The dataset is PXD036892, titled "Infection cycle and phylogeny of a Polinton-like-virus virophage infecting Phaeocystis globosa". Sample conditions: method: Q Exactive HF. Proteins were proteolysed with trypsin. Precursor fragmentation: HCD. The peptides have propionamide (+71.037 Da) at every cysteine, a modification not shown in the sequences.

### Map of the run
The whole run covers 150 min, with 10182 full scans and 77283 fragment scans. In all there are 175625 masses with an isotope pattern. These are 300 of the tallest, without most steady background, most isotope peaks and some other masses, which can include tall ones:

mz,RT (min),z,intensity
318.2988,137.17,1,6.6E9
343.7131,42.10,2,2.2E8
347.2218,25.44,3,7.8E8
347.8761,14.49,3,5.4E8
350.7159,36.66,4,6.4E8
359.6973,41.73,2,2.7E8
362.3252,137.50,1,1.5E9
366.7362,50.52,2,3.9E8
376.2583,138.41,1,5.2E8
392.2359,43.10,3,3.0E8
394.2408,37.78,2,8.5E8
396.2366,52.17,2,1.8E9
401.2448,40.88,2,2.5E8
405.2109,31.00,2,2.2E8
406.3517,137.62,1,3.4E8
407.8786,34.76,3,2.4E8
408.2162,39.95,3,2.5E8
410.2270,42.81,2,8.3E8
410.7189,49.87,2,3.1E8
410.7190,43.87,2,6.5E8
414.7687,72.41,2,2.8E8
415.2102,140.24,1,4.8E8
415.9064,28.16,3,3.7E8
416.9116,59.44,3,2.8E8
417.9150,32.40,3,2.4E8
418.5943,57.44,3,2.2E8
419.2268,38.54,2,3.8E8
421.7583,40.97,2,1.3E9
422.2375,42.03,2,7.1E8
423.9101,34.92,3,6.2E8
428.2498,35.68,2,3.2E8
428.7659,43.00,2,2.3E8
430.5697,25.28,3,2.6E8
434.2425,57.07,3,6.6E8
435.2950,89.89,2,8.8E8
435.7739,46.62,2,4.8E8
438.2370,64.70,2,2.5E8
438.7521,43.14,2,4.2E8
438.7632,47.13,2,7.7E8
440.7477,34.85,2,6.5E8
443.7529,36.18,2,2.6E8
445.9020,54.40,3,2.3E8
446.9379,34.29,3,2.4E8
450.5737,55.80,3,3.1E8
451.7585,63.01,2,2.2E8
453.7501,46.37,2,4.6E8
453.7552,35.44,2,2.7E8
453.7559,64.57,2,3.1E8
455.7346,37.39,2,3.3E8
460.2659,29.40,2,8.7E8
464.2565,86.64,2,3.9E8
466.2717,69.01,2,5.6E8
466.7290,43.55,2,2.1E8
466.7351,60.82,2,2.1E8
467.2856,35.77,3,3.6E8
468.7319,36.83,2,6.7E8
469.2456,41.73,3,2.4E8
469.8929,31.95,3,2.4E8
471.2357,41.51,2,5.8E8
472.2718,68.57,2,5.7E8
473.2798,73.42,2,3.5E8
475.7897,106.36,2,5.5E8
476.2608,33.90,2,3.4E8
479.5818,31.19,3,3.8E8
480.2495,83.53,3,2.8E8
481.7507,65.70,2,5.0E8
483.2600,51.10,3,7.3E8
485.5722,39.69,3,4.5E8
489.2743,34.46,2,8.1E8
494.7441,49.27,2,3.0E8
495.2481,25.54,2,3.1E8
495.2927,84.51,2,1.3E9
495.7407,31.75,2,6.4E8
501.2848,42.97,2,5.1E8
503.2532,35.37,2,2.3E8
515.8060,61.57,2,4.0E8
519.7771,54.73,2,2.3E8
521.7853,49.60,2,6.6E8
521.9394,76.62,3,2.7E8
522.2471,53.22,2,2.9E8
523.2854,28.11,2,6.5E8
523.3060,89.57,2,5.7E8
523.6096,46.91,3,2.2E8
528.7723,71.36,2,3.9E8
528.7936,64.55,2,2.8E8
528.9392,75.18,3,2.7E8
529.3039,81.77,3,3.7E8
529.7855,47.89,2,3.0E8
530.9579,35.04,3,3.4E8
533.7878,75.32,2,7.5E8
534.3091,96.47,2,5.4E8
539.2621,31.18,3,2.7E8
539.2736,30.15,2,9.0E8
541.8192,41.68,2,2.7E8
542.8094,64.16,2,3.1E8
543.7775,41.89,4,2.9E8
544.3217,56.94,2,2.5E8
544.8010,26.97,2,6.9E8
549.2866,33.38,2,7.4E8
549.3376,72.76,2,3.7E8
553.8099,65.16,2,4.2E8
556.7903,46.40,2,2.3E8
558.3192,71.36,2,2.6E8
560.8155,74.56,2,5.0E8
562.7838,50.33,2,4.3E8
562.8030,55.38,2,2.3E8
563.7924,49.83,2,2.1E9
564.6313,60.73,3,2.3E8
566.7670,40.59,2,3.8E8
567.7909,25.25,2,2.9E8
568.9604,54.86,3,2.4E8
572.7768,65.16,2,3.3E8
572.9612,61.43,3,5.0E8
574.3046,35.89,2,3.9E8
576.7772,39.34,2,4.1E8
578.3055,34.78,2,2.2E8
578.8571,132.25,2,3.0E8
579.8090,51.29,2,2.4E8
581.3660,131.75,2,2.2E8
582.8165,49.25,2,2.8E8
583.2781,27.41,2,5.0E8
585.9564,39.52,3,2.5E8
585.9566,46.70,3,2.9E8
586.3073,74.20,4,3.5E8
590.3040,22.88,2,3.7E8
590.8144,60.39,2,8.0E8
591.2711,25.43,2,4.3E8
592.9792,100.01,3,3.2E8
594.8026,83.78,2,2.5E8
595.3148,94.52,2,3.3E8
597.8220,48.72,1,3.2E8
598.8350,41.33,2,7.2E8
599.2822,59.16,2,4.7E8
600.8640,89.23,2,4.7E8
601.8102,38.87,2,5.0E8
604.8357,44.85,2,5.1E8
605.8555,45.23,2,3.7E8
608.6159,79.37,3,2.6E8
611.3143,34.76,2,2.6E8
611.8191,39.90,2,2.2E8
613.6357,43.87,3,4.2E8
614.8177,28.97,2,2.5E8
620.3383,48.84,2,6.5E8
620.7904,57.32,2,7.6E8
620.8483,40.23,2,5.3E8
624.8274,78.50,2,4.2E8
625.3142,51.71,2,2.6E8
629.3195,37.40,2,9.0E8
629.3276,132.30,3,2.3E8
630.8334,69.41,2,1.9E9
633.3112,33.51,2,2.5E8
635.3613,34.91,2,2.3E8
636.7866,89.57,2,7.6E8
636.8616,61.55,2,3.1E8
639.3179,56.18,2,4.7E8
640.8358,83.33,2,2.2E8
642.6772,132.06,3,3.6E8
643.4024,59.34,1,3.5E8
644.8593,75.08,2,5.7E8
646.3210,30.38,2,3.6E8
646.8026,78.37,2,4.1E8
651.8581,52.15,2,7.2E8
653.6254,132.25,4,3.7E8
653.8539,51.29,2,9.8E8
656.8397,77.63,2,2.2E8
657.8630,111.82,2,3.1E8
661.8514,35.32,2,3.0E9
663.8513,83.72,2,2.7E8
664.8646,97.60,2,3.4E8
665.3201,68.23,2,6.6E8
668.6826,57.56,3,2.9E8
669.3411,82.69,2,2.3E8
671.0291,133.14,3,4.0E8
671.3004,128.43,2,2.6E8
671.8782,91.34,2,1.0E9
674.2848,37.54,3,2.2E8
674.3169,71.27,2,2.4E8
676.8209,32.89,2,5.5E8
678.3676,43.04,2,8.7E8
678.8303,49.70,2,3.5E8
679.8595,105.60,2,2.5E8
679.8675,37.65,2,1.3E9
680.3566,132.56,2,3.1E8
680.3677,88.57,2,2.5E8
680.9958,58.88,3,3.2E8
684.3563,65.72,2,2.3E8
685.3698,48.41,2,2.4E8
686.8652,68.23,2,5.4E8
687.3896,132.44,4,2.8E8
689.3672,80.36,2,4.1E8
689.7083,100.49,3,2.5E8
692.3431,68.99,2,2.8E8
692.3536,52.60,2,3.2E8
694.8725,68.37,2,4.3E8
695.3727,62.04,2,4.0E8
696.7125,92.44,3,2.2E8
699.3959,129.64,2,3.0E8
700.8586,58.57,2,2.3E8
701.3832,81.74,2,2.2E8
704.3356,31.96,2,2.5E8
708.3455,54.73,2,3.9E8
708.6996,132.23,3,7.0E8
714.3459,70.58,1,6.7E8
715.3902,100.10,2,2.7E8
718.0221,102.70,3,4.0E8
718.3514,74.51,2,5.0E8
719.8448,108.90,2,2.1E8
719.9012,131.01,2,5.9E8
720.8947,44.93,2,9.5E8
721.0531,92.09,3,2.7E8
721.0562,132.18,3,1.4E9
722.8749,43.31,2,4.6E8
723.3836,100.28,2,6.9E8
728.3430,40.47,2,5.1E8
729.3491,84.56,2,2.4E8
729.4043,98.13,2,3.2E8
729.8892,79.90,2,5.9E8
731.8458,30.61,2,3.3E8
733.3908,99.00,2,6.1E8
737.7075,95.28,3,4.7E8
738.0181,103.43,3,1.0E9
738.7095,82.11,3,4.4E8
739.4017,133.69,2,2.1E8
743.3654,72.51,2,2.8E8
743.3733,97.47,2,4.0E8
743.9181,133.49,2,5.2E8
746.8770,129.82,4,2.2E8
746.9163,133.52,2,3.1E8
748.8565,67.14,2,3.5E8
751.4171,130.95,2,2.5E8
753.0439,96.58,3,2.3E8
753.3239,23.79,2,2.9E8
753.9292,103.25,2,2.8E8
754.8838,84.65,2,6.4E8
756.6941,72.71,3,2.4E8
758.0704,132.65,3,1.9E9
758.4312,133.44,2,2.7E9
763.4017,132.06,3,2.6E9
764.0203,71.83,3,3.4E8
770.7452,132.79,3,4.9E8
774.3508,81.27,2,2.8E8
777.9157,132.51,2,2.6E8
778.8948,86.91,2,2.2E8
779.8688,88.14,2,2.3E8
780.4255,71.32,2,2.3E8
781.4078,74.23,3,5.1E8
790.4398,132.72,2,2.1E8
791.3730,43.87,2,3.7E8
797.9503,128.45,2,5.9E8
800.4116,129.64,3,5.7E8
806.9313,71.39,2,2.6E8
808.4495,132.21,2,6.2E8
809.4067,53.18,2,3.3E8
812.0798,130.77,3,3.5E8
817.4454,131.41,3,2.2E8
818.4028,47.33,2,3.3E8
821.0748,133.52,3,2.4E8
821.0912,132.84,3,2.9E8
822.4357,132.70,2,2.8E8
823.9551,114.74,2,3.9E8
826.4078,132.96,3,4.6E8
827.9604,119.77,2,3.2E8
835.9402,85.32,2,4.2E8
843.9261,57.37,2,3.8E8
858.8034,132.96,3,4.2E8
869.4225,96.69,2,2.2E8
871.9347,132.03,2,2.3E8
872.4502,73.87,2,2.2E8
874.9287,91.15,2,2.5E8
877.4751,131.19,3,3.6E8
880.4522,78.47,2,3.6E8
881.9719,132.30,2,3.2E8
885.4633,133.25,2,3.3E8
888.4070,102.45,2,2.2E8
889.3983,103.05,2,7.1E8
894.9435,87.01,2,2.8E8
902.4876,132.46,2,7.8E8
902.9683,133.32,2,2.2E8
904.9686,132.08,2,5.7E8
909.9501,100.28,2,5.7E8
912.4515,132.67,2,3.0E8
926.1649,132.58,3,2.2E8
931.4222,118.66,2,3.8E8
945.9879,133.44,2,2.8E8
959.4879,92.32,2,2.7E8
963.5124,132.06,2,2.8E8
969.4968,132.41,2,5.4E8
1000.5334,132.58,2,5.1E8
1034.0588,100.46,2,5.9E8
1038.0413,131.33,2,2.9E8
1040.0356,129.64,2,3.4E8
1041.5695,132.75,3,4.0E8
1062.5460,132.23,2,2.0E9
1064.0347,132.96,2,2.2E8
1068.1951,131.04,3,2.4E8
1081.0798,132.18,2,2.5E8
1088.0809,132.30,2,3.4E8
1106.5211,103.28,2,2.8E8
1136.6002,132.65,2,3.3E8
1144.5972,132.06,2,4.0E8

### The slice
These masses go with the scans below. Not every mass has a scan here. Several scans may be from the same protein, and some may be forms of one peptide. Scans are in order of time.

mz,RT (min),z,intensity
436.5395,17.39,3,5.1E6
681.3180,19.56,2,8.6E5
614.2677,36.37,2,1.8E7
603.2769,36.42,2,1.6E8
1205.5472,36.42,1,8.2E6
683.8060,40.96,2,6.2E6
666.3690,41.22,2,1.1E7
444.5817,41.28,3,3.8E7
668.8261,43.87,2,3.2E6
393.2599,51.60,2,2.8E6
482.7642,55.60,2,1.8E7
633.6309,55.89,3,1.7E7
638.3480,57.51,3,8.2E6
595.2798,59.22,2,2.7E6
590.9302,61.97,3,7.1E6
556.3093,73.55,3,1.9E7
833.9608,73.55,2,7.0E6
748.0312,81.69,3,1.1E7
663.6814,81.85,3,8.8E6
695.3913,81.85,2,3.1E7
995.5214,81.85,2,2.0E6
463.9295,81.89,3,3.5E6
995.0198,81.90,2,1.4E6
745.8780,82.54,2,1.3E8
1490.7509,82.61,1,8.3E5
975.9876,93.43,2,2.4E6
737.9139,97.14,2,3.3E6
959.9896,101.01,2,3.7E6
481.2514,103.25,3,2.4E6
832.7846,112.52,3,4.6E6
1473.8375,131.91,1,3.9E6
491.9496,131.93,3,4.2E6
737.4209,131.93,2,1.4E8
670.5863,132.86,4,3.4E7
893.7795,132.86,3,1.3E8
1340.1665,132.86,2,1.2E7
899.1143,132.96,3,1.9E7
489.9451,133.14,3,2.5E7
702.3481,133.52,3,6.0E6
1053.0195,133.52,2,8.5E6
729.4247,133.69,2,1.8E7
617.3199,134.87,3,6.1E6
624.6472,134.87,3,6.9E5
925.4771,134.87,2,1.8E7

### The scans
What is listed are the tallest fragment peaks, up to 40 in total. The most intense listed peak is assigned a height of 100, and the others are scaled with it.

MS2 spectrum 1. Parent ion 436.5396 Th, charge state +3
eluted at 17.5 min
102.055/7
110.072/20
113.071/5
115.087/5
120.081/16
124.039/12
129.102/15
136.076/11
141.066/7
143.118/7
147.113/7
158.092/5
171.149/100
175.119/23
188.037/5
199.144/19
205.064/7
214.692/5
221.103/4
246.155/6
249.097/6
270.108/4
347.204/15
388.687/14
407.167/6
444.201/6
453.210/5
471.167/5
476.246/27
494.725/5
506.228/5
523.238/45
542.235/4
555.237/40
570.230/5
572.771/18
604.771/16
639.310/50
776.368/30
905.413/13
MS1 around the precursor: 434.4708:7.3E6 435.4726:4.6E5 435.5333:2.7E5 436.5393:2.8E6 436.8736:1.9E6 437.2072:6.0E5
What each peak is: y1 +R = 175.119, y2 +A = 246.155, y3 +T = 347.204, y4 +E = 476.246, y5 +Y = 639.310, y6 +H = 776.368, y6++ = 388.687, y7 +E = 905.413, y7++ = 453.210, y9++ +GM[Oxidation] = 555.237, y10++ +V = 604.771, b2 +VV = 199.144, y1-NH3 = 158.092, y7-H2O++ = 444.201, y9-CH4SO++ = 523.238, y10-CH4SO++ = 572.771, a2 = 171.149, int(GM[Oxidation]) = 205.064, int(GM[Oxidation]EH) = 471.167, imm. E = 102.055, imm. H = 110.072, imm. Y = 136.076
Interpretation: VVGM[Oxidation]EHYETAR, almost certain

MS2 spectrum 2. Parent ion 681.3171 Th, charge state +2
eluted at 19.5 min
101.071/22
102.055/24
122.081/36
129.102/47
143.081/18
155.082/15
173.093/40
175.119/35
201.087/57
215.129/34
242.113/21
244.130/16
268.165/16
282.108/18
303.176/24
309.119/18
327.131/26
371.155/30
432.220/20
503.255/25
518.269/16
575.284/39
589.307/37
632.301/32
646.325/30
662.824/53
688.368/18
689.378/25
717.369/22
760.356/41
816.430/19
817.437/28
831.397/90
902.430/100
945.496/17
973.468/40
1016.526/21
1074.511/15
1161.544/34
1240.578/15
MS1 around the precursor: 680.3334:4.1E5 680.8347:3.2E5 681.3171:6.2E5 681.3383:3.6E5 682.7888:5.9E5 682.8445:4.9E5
What each peak is: y1 +R = 175.119, y3 +GA = 303.176, y4 +E = 432.220, y5 +A = 503.255, y6 +E = 632.301, y7 +Q = 760.356, y8 +A = 831.397, y9 +A = 902.430, y10 +A = 973.468, b4-H2O = 371.155, imm. Q = 101.071, imm. E = 102.055
Interpretation: TESAAAAQEAEGAR, almost certain

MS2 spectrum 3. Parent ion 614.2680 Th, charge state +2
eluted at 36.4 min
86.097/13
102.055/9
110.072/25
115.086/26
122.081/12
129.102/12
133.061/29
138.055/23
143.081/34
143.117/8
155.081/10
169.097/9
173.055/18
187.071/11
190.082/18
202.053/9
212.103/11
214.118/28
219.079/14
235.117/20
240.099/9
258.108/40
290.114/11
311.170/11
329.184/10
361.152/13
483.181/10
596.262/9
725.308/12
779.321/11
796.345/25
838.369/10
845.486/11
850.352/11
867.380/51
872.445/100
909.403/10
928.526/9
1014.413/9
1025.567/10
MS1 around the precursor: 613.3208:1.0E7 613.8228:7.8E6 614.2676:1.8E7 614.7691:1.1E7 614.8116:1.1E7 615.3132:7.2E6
What each peak is: no ion series assigned
Interpretation: unidentified

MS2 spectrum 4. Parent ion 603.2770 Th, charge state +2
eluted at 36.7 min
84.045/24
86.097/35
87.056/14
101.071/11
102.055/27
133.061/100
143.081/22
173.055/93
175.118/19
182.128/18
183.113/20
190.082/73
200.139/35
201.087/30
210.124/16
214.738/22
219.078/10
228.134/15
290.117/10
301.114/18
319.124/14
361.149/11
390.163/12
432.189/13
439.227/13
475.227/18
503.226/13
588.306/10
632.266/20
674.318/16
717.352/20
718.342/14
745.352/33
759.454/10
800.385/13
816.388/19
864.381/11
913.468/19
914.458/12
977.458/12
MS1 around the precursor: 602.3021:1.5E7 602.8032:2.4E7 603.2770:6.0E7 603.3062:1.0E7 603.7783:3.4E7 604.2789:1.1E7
What each peak is: y3 +DGQ = 319.124, y4 +A = 390.163, b2 +AA = 143.081, b4 +AM[Oxidation] = 361.149, b5 +A = 432.189, b6 +A = 503.226, b7 +E = 632.266, b8 +L = 745.352, b9 +A = 816.388, y3-H2O = 301.114, b6-CH4SO = 439.227, int(AAM[Oxidation]) = 290.117, imm. E-H2O = 84.045, imm. L/I = 86.097, imm. Q = 101.071, imm. E = 102.055
Interpretation: AAAM[Oxidation]AAELAADGQ, almost certain

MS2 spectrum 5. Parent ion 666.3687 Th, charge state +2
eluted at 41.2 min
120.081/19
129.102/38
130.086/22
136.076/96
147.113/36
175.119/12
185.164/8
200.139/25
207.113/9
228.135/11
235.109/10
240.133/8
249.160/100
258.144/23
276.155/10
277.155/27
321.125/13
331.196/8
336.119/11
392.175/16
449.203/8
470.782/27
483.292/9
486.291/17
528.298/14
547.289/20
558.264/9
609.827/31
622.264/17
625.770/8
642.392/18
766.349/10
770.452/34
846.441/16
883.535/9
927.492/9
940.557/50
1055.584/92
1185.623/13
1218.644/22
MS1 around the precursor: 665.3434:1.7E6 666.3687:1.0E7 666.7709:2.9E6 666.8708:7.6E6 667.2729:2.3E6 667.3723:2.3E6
What each peak is: y1 +K = 147.113, y2 +E = 276.155, y4 +PL = 486.291, y5 +R = 642.392, y6 +Q = 770.452, y7 +I = 883.535, y8 +G = 940.557, y8++ = 470.782, y9 +D = 1055.584, y9++ = 528.298, y10 +Y = 1218.644, y10++ = 609.827, b2 +IY = 277.155, b4 +DG = 449.203, b7 +IQR = 846.441, b10 +PLE = 1185.623, y1-H2O = 129.102, y1-NH3 = 130.086, y2-H2O = 258.144, a2 = 249.160, int(YDG) = 336.119, imm. Y = 136.076
Interpretation: IYDGIQRPLEK, almost certain

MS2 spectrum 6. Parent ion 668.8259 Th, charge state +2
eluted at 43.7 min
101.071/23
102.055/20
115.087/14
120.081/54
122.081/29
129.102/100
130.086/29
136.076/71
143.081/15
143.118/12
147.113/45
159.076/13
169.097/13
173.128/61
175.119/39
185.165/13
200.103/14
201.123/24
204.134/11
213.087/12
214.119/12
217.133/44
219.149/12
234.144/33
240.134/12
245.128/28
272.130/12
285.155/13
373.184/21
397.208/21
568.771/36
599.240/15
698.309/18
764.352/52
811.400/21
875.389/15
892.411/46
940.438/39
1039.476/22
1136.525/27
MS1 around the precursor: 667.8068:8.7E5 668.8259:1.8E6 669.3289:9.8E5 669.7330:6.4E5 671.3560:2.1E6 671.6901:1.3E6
What each peak is: y1 +K = 147.113, y2 +S = 234.144, y3 +Y = 397.208, b5 = 599.240, b6 +V = 698.309, b7 +L = 811.400, b8 +E = 940.438, y1-H2O = 129.102, y1-NH3 = 130.086, imm. E = 102.055, imm. Y = 136.076
Interpretation: DRPDDVLEYSK, almost certain

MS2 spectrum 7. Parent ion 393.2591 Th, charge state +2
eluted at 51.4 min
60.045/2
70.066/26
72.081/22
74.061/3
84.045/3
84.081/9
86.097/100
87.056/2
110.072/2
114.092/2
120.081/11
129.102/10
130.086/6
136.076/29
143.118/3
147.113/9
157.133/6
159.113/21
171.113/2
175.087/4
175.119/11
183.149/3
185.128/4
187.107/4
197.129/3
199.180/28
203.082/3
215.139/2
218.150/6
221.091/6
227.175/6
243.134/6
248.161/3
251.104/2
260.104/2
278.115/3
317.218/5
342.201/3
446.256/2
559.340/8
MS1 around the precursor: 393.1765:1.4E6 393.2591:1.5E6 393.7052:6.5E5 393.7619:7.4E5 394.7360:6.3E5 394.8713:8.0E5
What each peak is: y1 +K = 147.113, y2 +A = 218.150, y3 +V = 317.218, y4 +E = 446.256, y5 +L = 559.340, b2 +LI = 227.175, y1-H2O = 129.102, y1-NH3 = 130.086, a2 = 199.180, int(VA-CO) = 143.118, int(VA) = 171.113, int(LE-CO) = 215.139, int(LE) = 243.134, int(LEV) = 342.201, imm. V = 72.081, imm. E-H2O = 84.045, imm. K-NH3 = 84.081, imm. L/I = 86.097
Interpretation: LILEVAK, highly likely

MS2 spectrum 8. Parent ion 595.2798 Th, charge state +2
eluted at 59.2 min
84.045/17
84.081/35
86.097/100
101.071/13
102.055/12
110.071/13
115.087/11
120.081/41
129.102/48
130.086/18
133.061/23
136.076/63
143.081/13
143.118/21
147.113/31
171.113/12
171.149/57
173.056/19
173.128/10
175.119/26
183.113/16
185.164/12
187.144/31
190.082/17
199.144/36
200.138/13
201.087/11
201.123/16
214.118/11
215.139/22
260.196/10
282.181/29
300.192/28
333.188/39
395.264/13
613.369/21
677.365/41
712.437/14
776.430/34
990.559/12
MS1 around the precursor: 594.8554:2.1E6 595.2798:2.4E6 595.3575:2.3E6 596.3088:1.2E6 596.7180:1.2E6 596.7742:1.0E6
What each peak is: b2 +AA = 143.081, b3 +A = 214.118, a2 = 115.087, imm. E-H2O = 84.045, imm. L/I = 86.097, imm. Q = 101.071, imm. E = 102.055
Interpretation: AAAMAAELAADGQ, about even

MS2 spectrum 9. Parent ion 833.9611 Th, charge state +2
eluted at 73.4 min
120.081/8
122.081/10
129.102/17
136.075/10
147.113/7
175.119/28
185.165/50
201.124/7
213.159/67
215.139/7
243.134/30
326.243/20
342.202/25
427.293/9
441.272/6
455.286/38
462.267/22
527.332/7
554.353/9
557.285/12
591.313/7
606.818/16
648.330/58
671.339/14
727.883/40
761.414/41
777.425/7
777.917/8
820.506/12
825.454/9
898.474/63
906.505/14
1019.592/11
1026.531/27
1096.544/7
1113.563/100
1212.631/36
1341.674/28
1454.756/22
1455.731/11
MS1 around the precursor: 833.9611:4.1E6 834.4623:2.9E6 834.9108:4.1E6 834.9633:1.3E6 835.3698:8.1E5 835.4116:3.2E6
What each peak is: y1 +R = 175.119, y4 +STV = 462.267, y5 +E = 591.313, y6 +G = 648.330, y7 +L = 761.414, y8 +H = 898.474, y9 +Q = 1026.531, y10 +S = 1113.563, y10++ = 557.285, y11 +V = 1212.631, y11++ = 606.818, y12 +E = 1341.674, y12++ = 671.339, y13 +L = 1454.756, y13++ = 727.883, b2 +LV = 213.159, b3 +L = 326.243, b4 +E = 455.286, b5 +V = 554.353, b8 +SQH = 906.505, b9 +L = 1019.592, y10-NH3 = 1096.544, a2 = 185.165, a4 = 427.293, int(TV) = 201.124, int(LE-CO) = 215.139, int(LE) = 243.134, int(VLE) = 342.202, int(VLEV) = 441.272
Interpretation: LVLEVSQHLGESTVR, almost certain

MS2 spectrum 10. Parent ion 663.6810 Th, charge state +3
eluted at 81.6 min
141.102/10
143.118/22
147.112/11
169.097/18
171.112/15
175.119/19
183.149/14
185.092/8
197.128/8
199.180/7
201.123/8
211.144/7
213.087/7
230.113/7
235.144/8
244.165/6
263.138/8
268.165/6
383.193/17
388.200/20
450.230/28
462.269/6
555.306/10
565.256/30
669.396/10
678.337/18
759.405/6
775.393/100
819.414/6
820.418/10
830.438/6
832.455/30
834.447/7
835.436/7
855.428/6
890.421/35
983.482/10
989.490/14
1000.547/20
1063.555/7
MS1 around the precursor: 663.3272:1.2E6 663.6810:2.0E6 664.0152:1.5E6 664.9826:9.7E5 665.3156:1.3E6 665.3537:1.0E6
What each peak is: y1 +R = 175.119, y4 +STS = 450.230, y5 +D = 565.256, y6 +L = 678.337, y7 +P = 775.393, y7++ = 388.200, y8 +D = 890.421, y9 +V = 989.490, b2 +GI = 171.112, b7 = 669.396, b8 +Y = 832.455, b10 +PA = 1000.547, a2 = 143.118, int(PA-CO) = 141.102, int(PA) = 169.097, int(PL-CO) = 183.149, int(DP-CO) = 185.092, int(PL) = 211.144, int(DP) = 213.087, int(PAV) = 268.165, int(PAVD) = 383.193, int(KGIY) = 462.269
Interpretation: GIAEKGIYPAVDPLDSTSR, almost certain

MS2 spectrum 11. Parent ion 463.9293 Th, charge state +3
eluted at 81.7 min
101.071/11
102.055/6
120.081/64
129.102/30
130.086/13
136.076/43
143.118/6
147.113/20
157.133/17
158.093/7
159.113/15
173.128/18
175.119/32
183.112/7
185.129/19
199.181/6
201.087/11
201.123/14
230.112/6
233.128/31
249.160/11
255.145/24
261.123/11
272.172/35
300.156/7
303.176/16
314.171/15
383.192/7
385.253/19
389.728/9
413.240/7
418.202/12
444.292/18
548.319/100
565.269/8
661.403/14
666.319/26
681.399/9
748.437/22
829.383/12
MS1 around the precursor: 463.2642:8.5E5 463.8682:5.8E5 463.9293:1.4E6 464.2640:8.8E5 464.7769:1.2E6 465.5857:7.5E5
What each peak is: y1 +R = 175.119, y2 +P = 272.172, y3 +I = 385.253, y4 +Y = 548.319, y5 +I = 661.403, y6 +S = 748.437, b2 +IA = 185.129, b3 +E = 314.171, b4 +V = 413.240, y1-NH3 = 158.093, y2-NH3 = 255.145, a2 = 157.133, int(VT-CO) = 173.128, int(VT-H2O) = 183.112, int(AE) = 201.087, int(VT) = 201.123, int(TQ) = 230.112, int(AEV) = 300.156, imm. Q = 101.071, imm. E = 102.055, imm. Y = 136.076
Interpretation: IAEVTQSIYIPR, almost certain

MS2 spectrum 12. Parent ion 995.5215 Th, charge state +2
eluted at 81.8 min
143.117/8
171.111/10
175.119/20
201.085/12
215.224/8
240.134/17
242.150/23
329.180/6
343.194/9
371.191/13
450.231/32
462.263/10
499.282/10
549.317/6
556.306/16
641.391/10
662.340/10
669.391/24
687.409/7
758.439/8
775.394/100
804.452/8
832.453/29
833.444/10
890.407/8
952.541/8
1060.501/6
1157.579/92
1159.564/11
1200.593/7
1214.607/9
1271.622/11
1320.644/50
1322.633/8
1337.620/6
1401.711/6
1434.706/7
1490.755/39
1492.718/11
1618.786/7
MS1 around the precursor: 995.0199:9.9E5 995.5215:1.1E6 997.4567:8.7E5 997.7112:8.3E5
What each peak is: y1 +R = 175.119, y4 +STS = 450.231, y7 +PLD = 775.394, y8 +D = 890.407, y11 +PAV = 1157.579, y12 +Y = 1320.644, y14 +GI = 1490.755, b2 +GI = 171.111, b3 +A = 242.150, b4 +E = 371.191, b5 +K = 499.282, b6 +G = 556.306, b7 +I = 669.391, b8 +Y = 832.453, a2 = 143.117, a4 = 343.194, int(AE) = 201.085, int(AEK) = 329.180
Interpretation: GIAEKGIYPAVDPLDSTSR as its M+1 isotope, almost certain

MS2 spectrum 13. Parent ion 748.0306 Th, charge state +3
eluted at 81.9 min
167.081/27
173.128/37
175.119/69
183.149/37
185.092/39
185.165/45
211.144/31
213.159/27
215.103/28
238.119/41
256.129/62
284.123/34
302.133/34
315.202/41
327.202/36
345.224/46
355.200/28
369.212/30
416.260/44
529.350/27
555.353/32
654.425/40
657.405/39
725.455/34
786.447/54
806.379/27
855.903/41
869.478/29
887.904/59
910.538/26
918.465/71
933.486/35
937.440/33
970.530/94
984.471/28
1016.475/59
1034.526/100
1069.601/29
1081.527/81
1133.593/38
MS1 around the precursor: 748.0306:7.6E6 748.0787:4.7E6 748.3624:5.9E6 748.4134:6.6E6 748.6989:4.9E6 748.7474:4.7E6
What each peak is: y1 +R = 175.119, y7 = 806.379, y16++ = 887.904, y17++ +V = 937.440, y19++ +SA = 1016.475, b2 +IP = 211.144, b4 +SA = 369.212, y16-CH4SO++ = 855.903, y19-CH4SO++ = 984.471, a2 = 183.149, int(PSA-H2O) = 238.119, int(PSA) = 256.129, int(PSAV) = 355.200
Interpretation: IPSAVGYQPTLATDM[Oxidation]GGLQER + a sodium ion in place of a proton (+21.982 Da) (site open), about even

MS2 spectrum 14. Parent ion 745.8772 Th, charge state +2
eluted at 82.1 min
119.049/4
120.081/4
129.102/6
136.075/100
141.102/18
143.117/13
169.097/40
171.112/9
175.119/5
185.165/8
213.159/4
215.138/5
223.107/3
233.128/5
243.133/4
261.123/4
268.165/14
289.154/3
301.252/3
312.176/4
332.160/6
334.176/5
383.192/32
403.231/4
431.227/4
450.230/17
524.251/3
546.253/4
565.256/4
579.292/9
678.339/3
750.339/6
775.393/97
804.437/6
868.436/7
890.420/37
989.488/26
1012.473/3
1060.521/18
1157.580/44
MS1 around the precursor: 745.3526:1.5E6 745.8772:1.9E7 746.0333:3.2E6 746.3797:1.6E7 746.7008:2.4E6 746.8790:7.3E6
Compared with scan 10, this peptide measures about 498.28 Da lighter. Recurring here: that scan's b2, y1, y4, y5, y6, y7, y8 and y9. Moved by the same mass: scan 10's b8 to 334.176 (b3 here).
What each peak is: y1 +R = 175.119, y4 +STS = 450.230, y5 +D = 565.256, y6 +L = 678.339, y7 +P = 775.393, y8 +D = 890.420, y9 +V = 989.488, y10 +A = 1060.521, y11 +P = 1157.580, y11++ = 579.292, b2 +GI = 171.112, b3 +Y = 334.176, b4 +P = 431.227, a2 = 143.117, a4 = 403.231, int(PA-CO) = 141.102, int(PA) = 169.097, int(YP-CO) = 233.128, int(YP) = 261.123, int(PAV) = 268.165, int(YPA) = 332.160, int(PAVD) = 383.192, imm. Y = 136.075
Interpretation: GIYPAVDPLDSTSR, almost certain

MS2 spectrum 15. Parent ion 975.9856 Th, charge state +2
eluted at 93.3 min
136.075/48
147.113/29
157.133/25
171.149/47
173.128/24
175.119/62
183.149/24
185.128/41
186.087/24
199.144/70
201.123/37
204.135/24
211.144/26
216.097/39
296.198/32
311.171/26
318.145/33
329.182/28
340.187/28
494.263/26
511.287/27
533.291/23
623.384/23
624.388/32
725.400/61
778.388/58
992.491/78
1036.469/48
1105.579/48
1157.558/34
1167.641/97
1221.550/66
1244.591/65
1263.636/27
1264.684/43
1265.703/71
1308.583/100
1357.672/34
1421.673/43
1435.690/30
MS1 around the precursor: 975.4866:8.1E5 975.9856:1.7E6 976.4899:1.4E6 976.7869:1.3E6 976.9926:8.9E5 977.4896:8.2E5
What each peak is: y1 +K = 147.113, y2 +G = 204.135, y5 +TVE = 533.291, y8 +SSA = 778.388, y10 +DV = 992.491, y11 +I = 1105.579, y13 +SA = 1263.636, y15 +GD = 1435.690, b2 +VV = 199.144, a2 = 171.149
Interpretation: VVVW[Dioxidation]GDSAIDVSSATVEGK, highly likely

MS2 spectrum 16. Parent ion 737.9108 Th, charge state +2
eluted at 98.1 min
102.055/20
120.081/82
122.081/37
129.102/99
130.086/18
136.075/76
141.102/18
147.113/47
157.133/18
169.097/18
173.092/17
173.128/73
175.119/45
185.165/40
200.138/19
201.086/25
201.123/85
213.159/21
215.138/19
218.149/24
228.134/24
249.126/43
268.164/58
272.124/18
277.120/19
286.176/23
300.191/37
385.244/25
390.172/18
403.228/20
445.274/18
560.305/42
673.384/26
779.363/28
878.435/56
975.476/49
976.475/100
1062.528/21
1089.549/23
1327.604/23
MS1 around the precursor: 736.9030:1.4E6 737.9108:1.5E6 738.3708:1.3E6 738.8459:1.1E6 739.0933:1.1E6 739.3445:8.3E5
What each peak is: y1 +K = 147.113, y2 +A = 218.149, y4 +NI = 445.274, y6 +IN[Deamidated] = 673.384, b2 +TV = 201.123, b3 +V = 300.191, b5 +IM[Oxidation] = 560.305, y1-H2O = 129.102, y1-NH3 = 130.086, y2-H2O = 200.138, a2 = 173.128, imm. E = 102.055
Interpretation: TVVIM[Oxidation]ELIN[Deamidated]NIAK, highly likely

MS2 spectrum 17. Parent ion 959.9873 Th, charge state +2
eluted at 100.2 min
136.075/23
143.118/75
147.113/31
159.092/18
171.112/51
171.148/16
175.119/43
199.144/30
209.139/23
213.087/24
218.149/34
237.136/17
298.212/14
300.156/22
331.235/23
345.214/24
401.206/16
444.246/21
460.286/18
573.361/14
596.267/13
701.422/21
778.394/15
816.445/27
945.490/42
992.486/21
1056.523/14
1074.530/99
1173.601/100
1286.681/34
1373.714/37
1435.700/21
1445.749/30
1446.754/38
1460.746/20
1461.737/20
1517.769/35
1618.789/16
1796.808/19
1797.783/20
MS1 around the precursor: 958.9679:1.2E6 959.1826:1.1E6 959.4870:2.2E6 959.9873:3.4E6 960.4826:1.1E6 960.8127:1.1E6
What each peak is: y1 +K = 147.113, y2 +A = 218.149, y3 +L = 331.235, y5 +LE = 573.361, y6 +Q = 701.422, y7 +D = 816.445, y8 +E = 945.490, y9 +E = 1074.530, y10 +V = 1173.601, y11 +L = 1286.681, y12 +S = 1373.714, y13 +S = 1460.746, y14 +G = 1517.769, b2 +GL = 171.112, b3 +E = 300.156, b4 +T = 401.206, y9-H2O = 1056.523, a2 = 143.118, y13 isotope = 1461.737
Interpretation: GLETGSSLVEEDQLELAK as its M+1 isotope, highly likely

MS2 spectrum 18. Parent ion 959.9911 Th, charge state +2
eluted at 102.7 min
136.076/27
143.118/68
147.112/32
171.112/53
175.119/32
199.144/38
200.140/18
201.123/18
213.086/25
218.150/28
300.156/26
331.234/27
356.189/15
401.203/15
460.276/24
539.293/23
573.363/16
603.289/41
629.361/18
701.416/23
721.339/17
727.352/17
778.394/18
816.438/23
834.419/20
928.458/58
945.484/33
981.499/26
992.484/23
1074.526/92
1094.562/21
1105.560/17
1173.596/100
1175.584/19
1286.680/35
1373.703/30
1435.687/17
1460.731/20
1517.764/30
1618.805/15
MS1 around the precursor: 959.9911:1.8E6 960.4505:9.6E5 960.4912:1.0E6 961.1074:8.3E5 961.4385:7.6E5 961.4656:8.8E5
What each peak is: y1 +K = 147.112, y2 +A = 218.150, y3 +L = 331.234, y4 +E = 460.276, y5 +L = 573.363, y6 +Q = 701.416, y7 +D = 816.438, y8 +E = 945.484, y9 +E = 1074.526, y10 +V = 1173.596, y11 +L = 1286.680, y12 +S = 1373.703, y13 +S = 1460.731, y14 +G = 1517.764, y15 +T = 1618.805, b2 +GL = 171.112, b3 +E = 300.156, b4 +T = 401.203, y2-H2O = 200.140, y2-NH3 = 201.123, y8-NH3 = 928.458, b8-H2O = 727.352, a2 = 143.118
Interpretation: GLETGSSLVEEDQLELAK as its M+1 isotope, highly likely

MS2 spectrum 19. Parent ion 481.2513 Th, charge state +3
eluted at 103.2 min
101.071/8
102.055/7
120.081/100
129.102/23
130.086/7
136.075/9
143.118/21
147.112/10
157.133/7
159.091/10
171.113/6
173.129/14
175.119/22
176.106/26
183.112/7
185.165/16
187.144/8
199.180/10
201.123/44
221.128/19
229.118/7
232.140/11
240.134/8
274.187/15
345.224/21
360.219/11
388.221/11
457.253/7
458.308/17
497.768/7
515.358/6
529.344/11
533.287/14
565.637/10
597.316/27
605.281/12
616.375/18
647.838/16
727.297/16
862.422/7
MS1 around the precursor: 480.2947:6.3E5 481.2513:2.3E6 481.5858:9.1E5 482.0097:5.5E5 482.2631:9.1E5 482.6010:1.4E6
What each peak is: y1 +R = 175.119, y2 +G = 232.140, y3 +L = 345.224, y4 +L = 458.308, y5 +A = 529.344, y6 +S = 616.375, y10++ = 497.768, y11++ +A = 533.287, y12++ +Q = 597.316, y13++ +T = 647.838, b7 = 727.297, a2 = 221.128, int(LG-CO) = 143.118, int(LG) = 171.113, imm. Q = 101.071, imm. F = 120.081
Interpretation: FTQAGAEVSALLGR, carrying a sodium ion in place of a proton (+21.982 Da) at an undetermined site, highly likely

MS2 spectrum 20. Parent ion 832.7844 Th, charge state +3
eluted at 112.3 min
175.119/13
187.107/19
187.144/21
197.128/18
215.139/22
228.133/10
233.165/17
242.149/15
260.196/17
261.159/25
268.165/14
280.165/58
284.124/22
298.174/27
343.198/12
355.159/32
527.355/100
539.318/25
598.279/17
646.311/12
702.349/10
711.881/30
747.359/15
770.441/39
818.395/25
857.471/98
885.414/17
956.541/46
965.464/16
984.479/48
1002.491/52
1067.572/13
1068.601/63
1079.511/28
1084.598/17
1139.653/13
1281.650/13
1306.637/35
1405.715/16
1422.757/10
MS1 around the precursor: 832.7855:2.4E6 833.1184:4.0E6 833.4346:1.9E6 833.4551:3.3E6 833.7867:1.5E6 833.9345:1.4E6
What each peak is: y2 +LK = 260.196, y5 +PAV = 527.355, y8 +GAD = 770.441, y9 +S = 857.471, y10 +V = 956.541, y11 +Q = 1084.598, b11 = 1002.491, y11-NH3 = 1067.572, b11-H2O = 984.479, b14-H2O = 1281.650, int(VS) = 187.107, int(TL-CO) = 187.144, int(PV) = 197.128, int(TL) = 215.139, int(QV) = 228.133, int(LQ) = 242.149, int(PAV) = 268.165, int(TPV-H2O) = 280.165, int(ADP) = 284.124, int(TPV) = 298.174, int(TLQ) = 343.198, int(ADPA) = 355.159, int(PVTLQ) = 539.318
Interpretation: IAAGE[Methyl]MLGGSTPVTLQVSGADPAVLK, less likely

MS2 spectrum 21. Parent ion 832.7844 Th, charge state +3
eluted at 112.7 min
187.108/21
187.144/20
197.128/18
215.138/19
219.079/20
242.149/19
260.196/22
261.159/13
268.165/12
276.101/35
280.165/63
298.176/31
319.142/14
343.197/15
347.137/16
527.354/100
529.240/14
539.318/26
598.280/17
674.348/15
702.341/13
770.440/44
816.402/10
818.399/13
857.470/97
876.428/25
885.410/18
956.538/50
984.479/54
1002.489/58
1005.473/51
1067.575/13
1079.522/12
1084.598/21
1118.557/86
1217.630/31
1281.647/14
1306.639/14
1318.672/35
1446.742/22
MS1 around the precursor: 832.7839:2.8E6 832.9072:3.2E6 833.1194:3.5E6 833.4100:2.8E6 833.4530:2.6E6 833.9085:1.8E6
What each peak is: y2 +LK = 260.196, y5 +PAV = 527.354, y8 +GAD = 770.440, y9 +S = 857.470, y10 +V = 956.538, y11 +Q = 1084.598, b11 = 1002.489, y11-NH3 = 1067.575, b11-H2O = 984.479, b14-H2O = 1281.647, int(PAV) = 268.165, int(TPV-H2O) = 280.165, int(TPV) = 298.176, int(TLQ) = 343.197, int(PVTLQ) = 539.318
Interpretation: IAAGE[Methyl]MLGGSTPVTLQVSGADPAVLK, less likely

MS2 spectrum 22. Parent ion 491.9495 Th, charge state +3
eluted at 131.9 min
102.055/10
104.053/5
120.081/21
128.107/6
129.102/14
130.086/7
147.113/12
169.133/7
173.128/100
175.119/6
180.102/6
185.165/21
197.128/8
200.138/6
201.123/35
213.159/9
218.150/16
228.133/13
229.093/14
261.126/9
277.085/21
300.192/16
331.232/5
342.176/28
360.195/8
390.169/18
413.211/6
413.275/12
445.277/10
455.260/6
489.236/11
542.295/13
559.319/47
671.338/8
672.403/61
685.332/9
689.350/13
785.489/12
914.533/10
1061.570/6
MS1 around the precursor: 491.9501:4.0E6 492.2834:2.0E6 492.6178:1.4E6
Against scan 16, the neutral mass is about 0.98 Da lighter. The peaks in common include that scan's b2, b3, y1, y2 and y4. Moved by the same mass: scan 16's y6 to 672.403.
What each peak is: y1 +K = 147.113, y2 +A = 218.150, y3 +I = 331.232, y4 +N = 445.277, y5 +N = 559.319, y6 +I = 672.403, y7 +L = 785.489, y8 +E = 914.533, y9 +M[Oxidation] = 1061.570, b2 +TV = 201.123, b3 +V = 300.192, b4 +I = 413.275, b6 +M[Oxidation]E = 689.350, y1-H2O = 129.102, y1-NH3 = 130.086, y2-H2O = 200.138, b5-H2O = 542.295, b6-H2O = 671.338, a2 = 173.128, int(VI-CO) = 185.165, int(VI) = 213.159, int(IN) = 228.133, int(NN) = 229.093, int(IM[Oxidation]) = 261.126, int(M[Oxidation]E) = 277.085, int(INN) = 342.176, int(VIM[Oxidation]) = 360.195, int(IM[Oxidation]E) = 390.169, int(NNIA) = 413.211, int(LINN) = 455.260, int(VIM[Oxidation]E) = 489.236, imm. E = 102.055, imm. M = 104.053
Interpretation: TVVIM[Oxidation]ELINNIAK, almost certain

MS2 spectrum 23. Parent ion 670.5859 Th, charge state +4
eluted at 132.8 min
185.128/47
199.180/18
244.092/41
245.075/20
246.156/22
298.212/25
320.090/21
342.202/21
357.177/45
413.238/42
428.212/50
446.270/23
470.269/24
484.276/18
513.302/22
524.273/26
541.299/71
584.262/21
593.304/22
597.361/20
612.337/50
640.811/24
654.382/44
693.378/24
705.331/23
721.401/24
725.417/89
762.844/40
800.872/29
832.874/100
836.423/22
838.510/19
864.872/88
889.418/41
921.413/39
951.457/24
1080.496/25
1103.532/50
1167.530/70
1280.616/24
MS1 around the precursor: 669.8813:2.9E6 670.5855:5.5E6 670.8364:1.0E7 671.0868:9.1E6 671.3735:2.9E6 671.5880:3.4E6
What each peak is: y2 +AR = 246.156, y4 +TV = 446.270, y5 +M[Oxidation] = 593.304, y6 +K = 721.401, y7 +D = 836.423, y8 +D = 951.457, y9 +E = 1080.496, y10 +S = 1167.530, y10++ = 584.262, y11 +L = 1280.616, y11++ = 640.811, y12++ +E = 705.331, y13++ +D = 762.844, y15++ +GM[Oxidation] = 864.872, y16++ +L = 921.413, b2 +AL = 185.128, b4 +QD = 428.212, b5 +I = 541.299, b6 +I = 654.382, b7 +A = 725.417, y10-CH4SO = 1103.532, y15-CH4SO++ = 832.874, y16-CH4SO++ = 889.418, b5-NH3 = 524.273, a5 = 513.302, int(QD) = 244.092, int(DE) = 245.075, int(IIA) = 298.212, int(GM[Oxidation]D) = 320.090, int(DII) = 342.202, int(LQD) = 357.177, int(DIIA) = 413.238
Interpretation: ALQDIIAILGM[Oxidation]DELSEDDKM[Oxidation]TVAR, almost certain

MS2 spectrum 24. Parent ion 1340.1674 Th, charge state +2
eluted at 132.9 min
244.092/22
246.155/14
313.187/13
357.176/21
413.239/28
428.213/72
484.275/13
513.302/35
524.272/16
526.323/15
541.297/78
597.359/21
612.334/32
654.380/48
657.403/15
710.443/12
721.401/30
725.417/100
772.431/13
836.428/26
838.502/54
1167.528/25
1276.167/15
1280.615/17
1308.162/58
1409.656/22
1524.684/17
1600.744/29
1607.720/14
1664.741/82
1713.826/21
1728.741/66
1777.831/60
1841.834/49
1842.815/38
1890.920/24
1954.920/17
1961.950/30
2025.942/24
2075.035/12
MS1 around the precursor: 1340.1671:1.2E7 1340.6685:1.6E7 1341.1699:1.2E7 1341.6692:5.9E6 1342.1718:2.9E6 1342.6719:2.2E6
The same neutral mass as scan 23, in a different charge state and at about the same time. Recurring here: scan 23's b5, b6, b7, y2, y6, y7, y10 and y11.
What each peak is: y2 +AR = 246.155, y6 = 721.401, y7 +D = 836.428, y10 +SED = 1167.528, y11 +L = 1280.615, y12 +E = 1409.656, y13 +D = 1524.684, y15 +GM[Oxidation] = 1728.741, y16 +L = 1841.834, y17 +I = 1954.920, y18 +A = 2025.942, b3 +ALQ = 313.187, b4 +D = 428.213, b5 +I = 541.297, b6 +I = 654.380, b7 +A = 725.417, b8 +I = 838.502, y6-CH4SO = 657.403, y7-CH4SO = 772.431, y14-CH4SO = 1607.720, y15-CH4SO = 1664.741, y16-CH4SO = 1777.831, y18-CH4SO = 1961.950, y19-CH4SO = 2075.035, b5-NH3 = 524.272, a5 = 513.302, parent-CH4SO++ = 1308.162, int(QD) = 244.092, int(LQD) = 357.176, int(DIIA) = 413.239
Interpretation: ALQDIIAILGM[Oxidation]DELSEDDKM[Oxidation]TVAR, almost certain

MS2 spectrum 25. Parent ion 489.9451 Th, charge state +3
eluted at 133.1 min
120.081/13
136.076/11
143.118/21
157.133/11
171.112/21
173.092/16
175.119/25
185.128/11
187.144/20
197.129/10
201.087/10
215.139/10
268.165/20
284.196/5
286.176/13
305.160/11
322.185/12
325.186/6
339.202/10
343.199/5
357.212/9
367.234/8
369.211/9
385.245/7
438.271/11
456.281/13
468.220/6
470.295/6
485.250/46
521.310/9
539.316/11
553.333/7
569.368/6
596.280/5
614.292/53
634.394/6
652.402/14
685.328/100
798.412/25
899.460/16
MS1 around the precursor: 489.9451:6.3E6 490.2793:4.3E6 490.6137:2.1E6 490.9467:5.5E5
What each peak is: y1 +R = 175.119, y2 +F = 322.185, y3 +Y = 485.250, y4 +E = 614.292, y5 +A = 685.328, y6 +I = 798.412, y7 +T = 899.460, b2 +VA = 171.112, b3 +L = 284.196, b4 +T = 385.245, b5 +A = 456.281, b6 +L = 569.368, y2-NH3 = 305.160, y3-NH3 = 468.220, y4-H2O = 596.280, b4-H2O = 367.234, b5-H2O = 438.271, b7-H2O = 652.402, a2 = 143.118, int(AL-CO) = 157.133, int(TA) = 173.092, int(AL) = 185.128, int(LT-CO) = 187.144, int(LT-H2O) = 197.129, int(AE) = 201.087, int(LT) = 215.139, int(ALT-H2O) = 268.165, int(ALT) = 286.176, int(ALTA) = 357.212, imm. F = 120.081, imm. Y = 136.076
Interpretation: VALTALTIAEYFR, almost certain

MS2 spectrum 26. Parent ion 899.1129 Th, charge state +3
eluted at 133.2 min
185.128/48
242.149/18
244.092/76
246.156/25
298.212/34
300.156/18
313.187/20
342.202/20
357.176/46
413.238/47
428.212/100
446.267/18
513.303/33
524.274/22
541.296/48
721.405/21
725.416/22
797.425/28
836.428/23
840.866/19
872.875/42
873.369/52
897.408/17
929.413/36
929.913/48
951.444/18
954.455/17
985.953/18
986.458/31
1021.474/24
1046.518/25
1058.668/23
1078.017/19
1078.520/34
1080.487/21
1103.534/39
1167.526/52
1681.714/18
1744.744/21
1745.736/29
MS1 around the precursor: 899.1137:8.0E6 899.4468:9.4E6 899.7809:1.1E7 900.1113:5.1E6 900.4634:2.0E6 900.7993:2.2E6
Relative to scan 24, the neutral mass is about 16.00 Da heavier. Shared peaks include scan 24's b3, b4, b5, b7, y2, y6, y7 and y10. Moved by the same mass: scan 24's y15 to 1744.744.
What each peak is: y2 +AR = 246.156, y4 +TV = 446.267, y6 +KM[Oxidation] = 721.405, y7 +D = 836.428, y8 +D = 951.444, y9 +E = 1080.487, y10 +S = 1167.526, y15 = 1744.744, y15++ = 872.875, y16++ +L = 929.413, y17++ +I = 985.953, y18++ +A = 1021.474, y19++ +I = 1078.017, b2 +AL = 185.128, b3 +Q = 313.187, b4 +D = 428.212, b5 +I = 541.296, b7 +IA = 725.416, y10-CH4SO = 1103.534, y15-CH4SO++ = 840.866, y16-CH4SO++ = 897.408, b5-NH3 = 524.274, a5 = 513.303, int(LQ) = 242.149, int(QD) = 244.092, int(IIA) = 298.212, int(DII) = 342.202, int(LQD) = 357.176, int(DIIA) = 413.238, y15++ isotope = 873.369, y16++ isotope = 929.913, y17++ isotope = 986.458, y19++ isotope = 1078.520, y15 isotope = 1745.736
Interpretation: ALQDIIAILGM[Dioxidation]DELSEDDKM[Oxidation]TVAR, more likely than not

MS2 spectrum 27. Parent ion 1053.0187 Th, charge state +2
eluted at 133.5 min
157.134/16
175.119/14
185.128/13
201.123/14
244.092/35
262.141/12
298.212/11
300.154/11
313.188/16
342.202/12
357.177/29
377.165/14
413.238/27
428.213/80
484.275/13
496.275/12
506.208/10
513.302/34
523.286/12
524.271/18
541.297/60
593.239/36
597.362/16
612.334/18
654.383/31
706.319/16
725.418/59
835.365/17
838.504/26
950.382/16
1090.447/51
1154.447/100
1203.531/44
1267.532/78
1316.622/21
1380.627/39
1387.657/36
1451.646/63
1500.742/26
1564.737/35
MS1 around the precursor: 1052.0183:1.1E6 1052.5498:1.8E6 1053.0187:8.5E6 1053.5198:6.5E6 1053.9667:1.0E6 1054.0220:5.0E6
Relative to scan 23, this peptide measures about 574.29 Da lighter. Shared peaks include that scan's b2, b4, b5, b6 and b7. Shifted by that mass: scan 23's y8 to 377.165 (y3 here), y9 to 506.208 (y4 here), y10 to 593.239 (y5 here), y11 to 706.319 (y6 here).
What each peak is: y2 +DK = 262.141, y3 +D = 377.165, y4 +E = 506.208, y5 +S = 593.239, y6 +L = 706.319, y7 +E = 835.365, y8 +D = 950.382, y10 +GM[Oxidation] = 1154.447, y11 +L = 1267.532, y12 +I = 1380.627, y13 +A = 1451.646, y14 +I = 1564.737, b2 +AL = 185.128, b3 +Q = 313.188, b4 +D = 428.213, b5 +I = 541.297, b6 +I = 654.383, b7 +A = 725.418, b8 +I = 838.504, y10-CH4SO = 1090.447, y11-CH4SO = 1203.531, y12-CH4SO = 1316.622, y13-CH4SO = 1387.657, y14-CH4SO = 1500.742, b5-H2O = 523.286, b5-NH3 = 524.271, a2 = 157.134, a5 = 513.302, int(LS) = 201.123, int(QD) = 244.092, int(IIA) = 298.212, int(DII) = 342.202, int(LQD) = 357.177, int(DIIA) = 413.238
Interpretation: ALQDIIAILGM[Oxidation]DELSEDDK, almost certain

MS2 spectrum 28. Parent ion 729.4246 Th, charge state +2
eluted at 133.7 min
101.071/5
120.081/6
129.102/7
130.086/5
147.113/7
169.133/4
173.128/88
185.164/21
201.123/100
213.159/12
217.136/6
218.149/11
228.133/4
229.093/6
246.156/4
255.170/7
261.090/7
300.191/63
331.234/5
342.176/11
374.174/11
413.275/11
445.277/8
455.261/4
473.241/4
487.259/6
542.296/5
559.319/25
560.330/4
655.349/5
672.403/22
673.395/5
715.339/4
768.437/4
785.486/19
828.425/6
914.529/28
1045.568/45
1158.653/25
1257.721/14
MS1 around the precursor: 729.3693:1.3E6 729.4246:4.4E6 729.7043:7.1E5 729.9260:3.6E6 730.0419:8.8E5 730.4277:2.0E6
Against scan 22, this peptide measures about 15.99 Da lighter. The peaks in common include that scan's y1, y2, y3, y4, y5, y6, y7 and y8. Moved by the same mass: that scan's y9 to 1045.568.
What each peak is: y1 +K = 147.113, y2 +A = 218.149, y3 +I = 331.234, y4 +N = 445.277, y5 +N = 559.319, y6 +I = 672.403, y7 +L = 785.486, y8 +E = 914.529, y9 +M = 1045.568, y10 +I = 1158.653, y11 +V = 1257.721, b2 +TV = 201.123, b3 +V = 300.191, b4 +I = 413.275, y1-H2O = 129.102, y1-NH3 = 130.086, y5-NH3 = 542.296, b6-H2O = 655.349, b7-H2O = 768.437, a2 = 173.128, int(VI-CO) = 185.164, int(VI) = 213.159, int(IN) = 228.133, int(NN) = 229.093, int(ME) = 261.090, int(INN) = 342.176, int(IME) = 374.174, int(LINN) = 455.261, int(VIME) = 473.241, int(IMEL) = 487.259
Interpretation: TVVIMELINNIAK, almost certain

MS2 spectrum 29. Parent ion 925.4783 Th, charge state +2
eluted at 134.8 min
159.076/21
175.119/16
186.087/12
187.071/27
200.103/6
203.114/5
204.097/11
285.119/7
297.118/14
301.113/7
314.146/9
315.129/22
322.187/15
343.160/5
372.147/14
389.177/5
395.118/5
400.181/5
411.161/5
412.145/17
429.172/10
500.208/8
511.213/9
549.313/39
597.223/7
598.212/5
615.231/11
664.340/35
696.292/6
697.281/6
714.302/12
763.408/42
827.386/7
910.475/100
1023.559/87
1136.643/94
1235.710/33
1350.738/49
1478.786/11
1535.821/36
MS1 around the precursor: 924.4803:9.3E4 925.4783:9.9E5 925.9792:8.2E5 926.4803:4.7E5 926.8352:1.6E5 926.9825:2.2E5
What each peak is: y1 +R = 175.119, y2 +F = 322.187, y4 +NI = 549.313, y5 +D = 664.340, y6 +V = 763.408, y7 +F = 910.475, y8 +L = 1023.559, y9 +L = 1136.643, y10 +V = 1235.710, y11 +D = 1350.738, y12 +Q = 1478.786, y13 +G = 1535.821, b2 +DA = 187.071, b3 +Q = 315.129, b4 +G = 372.147, b5 +Q = 500.208, b6 +D = 615.231, b7 +V = 714.302, b8 +L = 827.386, b3-H2O = 297.118, b6-H2O = 597.223, b6-NH3 = 598.212, b7-H2O = 696.292, b7-NH3 = 697.281, a2 = 159.076, int(QG) = 186.087, int(AQ) = 200.103, int(GQD) = 301.113, int(QGQ) = 314.146, int(QDV) = 343.160, int(GQDV) = 400.181, int(QGQD) = 429.172
Interpretation: DAQGQDVLLFVDNIFR, almost certain

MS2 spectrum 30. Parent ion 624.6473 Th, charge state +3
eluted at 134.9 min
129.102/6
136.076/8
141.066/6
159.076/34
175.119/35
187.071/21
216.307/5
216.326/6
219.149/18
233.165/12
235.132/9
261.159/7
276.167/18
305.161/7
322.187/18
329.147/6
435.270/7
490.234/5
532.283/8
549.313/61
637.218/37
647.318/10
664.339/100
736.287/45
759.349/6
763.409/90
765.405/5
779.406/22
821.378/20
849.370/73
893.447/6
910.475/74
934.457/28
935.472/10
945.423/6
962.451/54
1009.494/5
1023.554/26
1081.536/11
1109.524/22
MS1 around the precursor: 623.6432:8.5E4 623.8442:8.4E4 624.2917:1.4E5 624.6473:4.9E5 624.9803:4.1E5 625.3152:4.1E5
Compared with scan 29, this peptide measures about 21.98 Da heavier. Shared peaks include that scan's b2, y1, y2, y4, y5, y6, y7 and y8. Moved by the same mass: that scan's b6 to 637.218, b7 to 736.287, b8 to 849.370.
What each peak is: y1 +R = 175.119, y2 +F = 322.187, y3 +I = 435.270, y4 +N = 549.313, y5 +D = 664.339, y6 +V = 763.409, y7 +F = 910.475, y8 +L = 1023.554, y13++ = 779.406, b2 +DA = 187.071, b6 = 637.218, b7 +V = 736.287, b8 +L = 849.370, b9 +L = 962.451, b10 +F = 1109.524, y2-NH3 = 305.161, y4-NH3 = 532.283, y5-NH3 = 647.318, y7-NH3 = 893.447, b9-NH3 = 945.423, a2 = 159.076, a8 = 821.378, a9 = 934.457, int(LF-CO) = 233.165, int(LF) = 261.159, int(VDN) = 329.147
Interpretation: DAQGQDVLLFVDNIFR + a sodium ion in place of a proton (+21.982 Da) (site open), highly likely

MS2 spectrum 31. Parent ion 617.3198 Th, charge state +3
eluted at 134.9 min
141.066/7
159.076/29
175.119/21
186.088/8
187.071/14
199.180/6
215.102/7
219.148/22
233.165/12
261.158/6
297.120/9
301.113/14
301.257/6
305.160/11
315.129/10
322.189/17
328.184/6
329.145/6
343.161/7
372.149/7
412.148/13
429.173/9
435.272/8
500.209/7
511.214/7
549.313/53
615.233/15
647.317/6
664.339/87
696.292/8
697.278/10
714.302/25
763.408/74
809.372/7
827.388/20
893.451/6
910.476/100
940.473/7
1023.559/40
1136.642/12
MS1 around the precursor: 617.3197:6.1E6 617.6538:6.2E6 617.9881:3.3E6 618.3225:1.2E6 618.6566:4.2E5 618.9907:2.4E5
Same neutral mass as scan 29, in a different charge state and at about the same time. The peaks in common include scan 29's y1, y2, y4, y5, y6, y7, y8 and y9.
What each peak is: y1 +R = 175.119, y2 +F = 322.189, y3 +I = 435.272, y4 +N = 549.313, y5 +D = 664.339, y6 +V = 763.408, y7 +F = 910.476, y8 +L = 1023.559, y9 +L = 1136.642, b2 +DA = 187.071, b3 +Q = 315.129, b4 +G = 372.149, b5 +Q = 500.209, b6 +D = 615.233, b7 +V = 714.302, b8 +L = 827.388, b9 +L = 940.473, y2-NH3 = 305.160, y5-NH3 = 647.317, y7-NH3 = 893.451, b3-H2O = 297.120, b7-H2O = 696.292, b7-NH3 = 697.278, b8-H2O = 809.372, a2 = 159.076, int(QG) = 186.088, int(DV) = 215.102, int(LF-CO) = 233.165, int(LF) = 261.158, int(GQD) = 301.113, int(DVL) = 328.184, int(VDN) = 329.145, int(QDV) = 343.161, int(QGQD) = 429.173
Interpretation: DAQGQDVLLFVDNIFR, almost certain

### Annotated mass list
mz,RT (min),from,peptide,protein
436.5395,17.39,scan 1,VVGM[Oxidation]EHYETAR,ATP synthase subunit beta (A0A7S0I4T9)
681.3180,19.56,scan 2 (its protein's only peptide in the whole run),TESAAAAQEAEGAR,Uncharacterized protein (A0A7S0HLB6) (rests on one peptide)
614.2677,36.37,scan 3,unlabelled,-
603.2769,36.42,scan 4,AAAM[Oxidation]AAELAADGQ,ATP synthase subunit beta (A0A7S0I4T9)
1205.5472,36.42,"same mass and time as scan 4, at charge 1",AAAM[Oxidation]AAELAADGQ,ATP synthase subunit beta (A0A7S0I4T9)
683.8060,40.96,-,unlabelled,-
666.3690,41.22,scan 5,IYDGIQRPLEK,H(+)-transporting two-sector ATPase (A0A7S0HS40)
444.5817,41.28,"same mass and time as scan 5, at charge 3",IYDGIQRPLEK,H(+)-transporting two-sector ATPase (A0A7S0HS40)
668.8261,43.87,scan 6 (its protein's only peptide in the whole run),DRPDDVLEYSK,EF-hand domain-containing protein (A0A7S0EAR8) (rests on one peptide)
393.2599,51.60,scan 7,LILEVAK,H(+)-transporting two-sector ATPase (A0A7S0HS40)
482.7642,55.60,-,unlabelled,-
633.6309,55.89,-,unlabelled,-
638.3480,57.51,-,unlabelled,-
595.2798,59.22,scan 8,AAAMAAELAADGQ (uncertain),"ATP synthase subunit beta (A0A7S0I4T9), if the peptide is right"
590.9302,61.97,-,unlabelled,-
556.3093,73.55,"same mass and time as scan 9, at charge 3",LVLEVSQHLGESTVR,ATP synthase subunit beta (A0A7S0I4T9)
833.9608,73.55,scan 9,LVLEVSQHLGESTVR,ATP synthase subunit beta (A0A7S0I4T9)
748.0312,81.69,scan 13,IPSAVGYQPTLATDM[Oxidation]GGLQER with a sodium ion in place of a proton (+21.982 Da); the site is not settled (only a guess),"ATP synthase subunit beta (A0A7S0I4T9), if the peptide is right"
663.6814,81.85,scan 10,GIAEKGIYPAVDPLDSTSR,ATP synthase subunit beta (A0A7S0I4T9)
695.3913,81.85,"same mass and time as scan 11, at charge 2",IAEVTQSIYIPR,H(+)-transporting two-sector ATPase (A0A7S0HS40)
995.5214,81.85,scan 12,GIAEKGIYPAVDPLDSTSR as its M+1 isotope,ATP synthase subunit beta (A0A7S0I4T9)
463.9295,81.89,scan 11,IAEVTQSIYIPR,H(+)-transporting two-sector ATPase (A0A7S0HS40)
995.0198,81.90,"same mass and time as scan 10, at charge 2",GIAEKGIYPAVDPLDSTSR,ATP synthase subunit beta (A0A7S0I4T9)
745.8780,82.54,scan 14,GIYPAVDPLDSTSR,ATP synthase subunit beta (A0A7S0I4T9)
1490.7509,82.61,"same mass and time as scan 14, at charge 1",GIYPAVDPLDSTSR,ATP synthase subunit beta (A0A7S0I4T9)
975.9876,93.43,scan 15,VVVW[Dioxidation]GDSAIDVSSATVEGK,Lactate/malate dehydrogenase C-terminal domain-containing protein (A0A7S0NDM3)
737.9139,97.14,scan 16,TVVIM[Oxidation]ELIN[Deamidated]NIAK,ATP synthase subunit beta (A0A7S0I4T9)
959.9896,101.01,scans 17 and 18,GLETGSSLVEEDQLELAK as its M+1 isotope,Phosphoglycerate kinase (A0A7S0F4H3)
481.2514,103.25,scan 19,FTQAGAEVSALLGR with a sodium ion in place of a proton (+21.982 Da); the site is not settled,ATP synthase subunit beta (A0A7S0I4T9)
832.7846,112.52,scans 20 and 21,IAAGE[Methyl]MLGGSTPVTLQVSGADPAVLK (only a guess),"Lactate/malate dehydrogenase C-terminal domain-containing protein (A0A7S0NDM3), if the peptide is right"
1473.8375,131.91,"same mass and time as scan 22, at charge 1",TVVIM[Oxidation]ELINNIAK,ATP synthase subunit beta (A0A7S0I4T9)
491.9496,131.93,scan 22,TVVIM[Oxidation]ELINNIAK,ATP synthase subunit beta (A0A7S0I4T9)
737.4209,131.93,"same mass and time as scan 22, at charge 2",TVVIM[Oxidation]ELINNIAK,ATP synthase subunit beta (A0A7S0I4T9)
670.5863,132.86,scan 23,ALQDIIAILGM[Oxidation]DELSEDDKM[Oxidation]TVAR,ATP synthase subunit beta (A0A7S0I4T9)
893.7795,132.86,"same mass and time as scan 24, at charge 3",ALQDIIAILGM[Oxidation]DELSEDDKM[Oxidation]TVAR,ATP synthase subunit beta (A0A7S0I4T9)
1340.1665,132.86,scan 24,ALQDIIAILGM[Oxidation]DELSEDDKM[Oxidation]TVAR,ATP synthase subunit beta (A0A7S0I4T9)
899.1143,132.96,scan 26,ALQDIIAILGM[Dioxidation]DELSEDDKM[Oxidation]TVAR (uncertain),"ATP synthase subunit beta (A0A7S0I4T9), if the peptide is right"
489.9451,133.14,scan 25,VALTALTIAEYFR,ATP synthase subunit beta (A0A7S0I4T9)
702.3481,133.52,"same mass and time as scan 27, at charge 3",ALQDIIAILGM[Oxidation]DELSEDDK,ATP synthase subunit beta (A0A7S0I4T9)
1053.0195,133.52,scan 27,ALQDIIAILGM[Oxidation]DELSEDDK,ATP synthase subunit beta (A0A7S0I4T9)
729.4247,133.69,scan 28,TVVIMELINNIAK,ATP synthase subunit beta (A0A7S0I4T9)
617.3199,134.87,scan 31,DAQGQDVLLFVDNIFR,ATP synthase subunit beta (A0A7S0I4T9)
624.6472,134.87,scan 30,DAQGQDVLLFVDNIFR with a sodium ion in place of a proton (+21.982 Da) (unlocalised),ATP synthase subunit beta (A0A7S0I4T9)
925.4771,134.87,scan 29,DAQGQDVLLFVDNIFR,ATP synthase subunit beta (A0A7S0I4T9)

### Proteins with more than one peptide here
- Scans 1, 4, 9, 10, 12, 14, 16, 19, 22, 23, 24, 25, 27, 28, 29, 30 and 31: 11 peptides of ATP synthase subunit beta (PANT1444_LOCUS20575, A0A7S0I4T9, Phaeocystis antarctica). These scans cover residues 63-77, 181-193, 249-291, 355-373, 379-389, 400-423 and 487-499 of its 499 residues. Scans 8, 13 and 26 may belong here too.
- Scans 5, 7 and 11: 3 peptides of H(+)-transporting two-sector ATPase (PANT1444_LOCUS12218, A0A7S0HS40, Phaeocystis antarctica). These scans cover residues 84-106 and 492-498 of its 600 residues.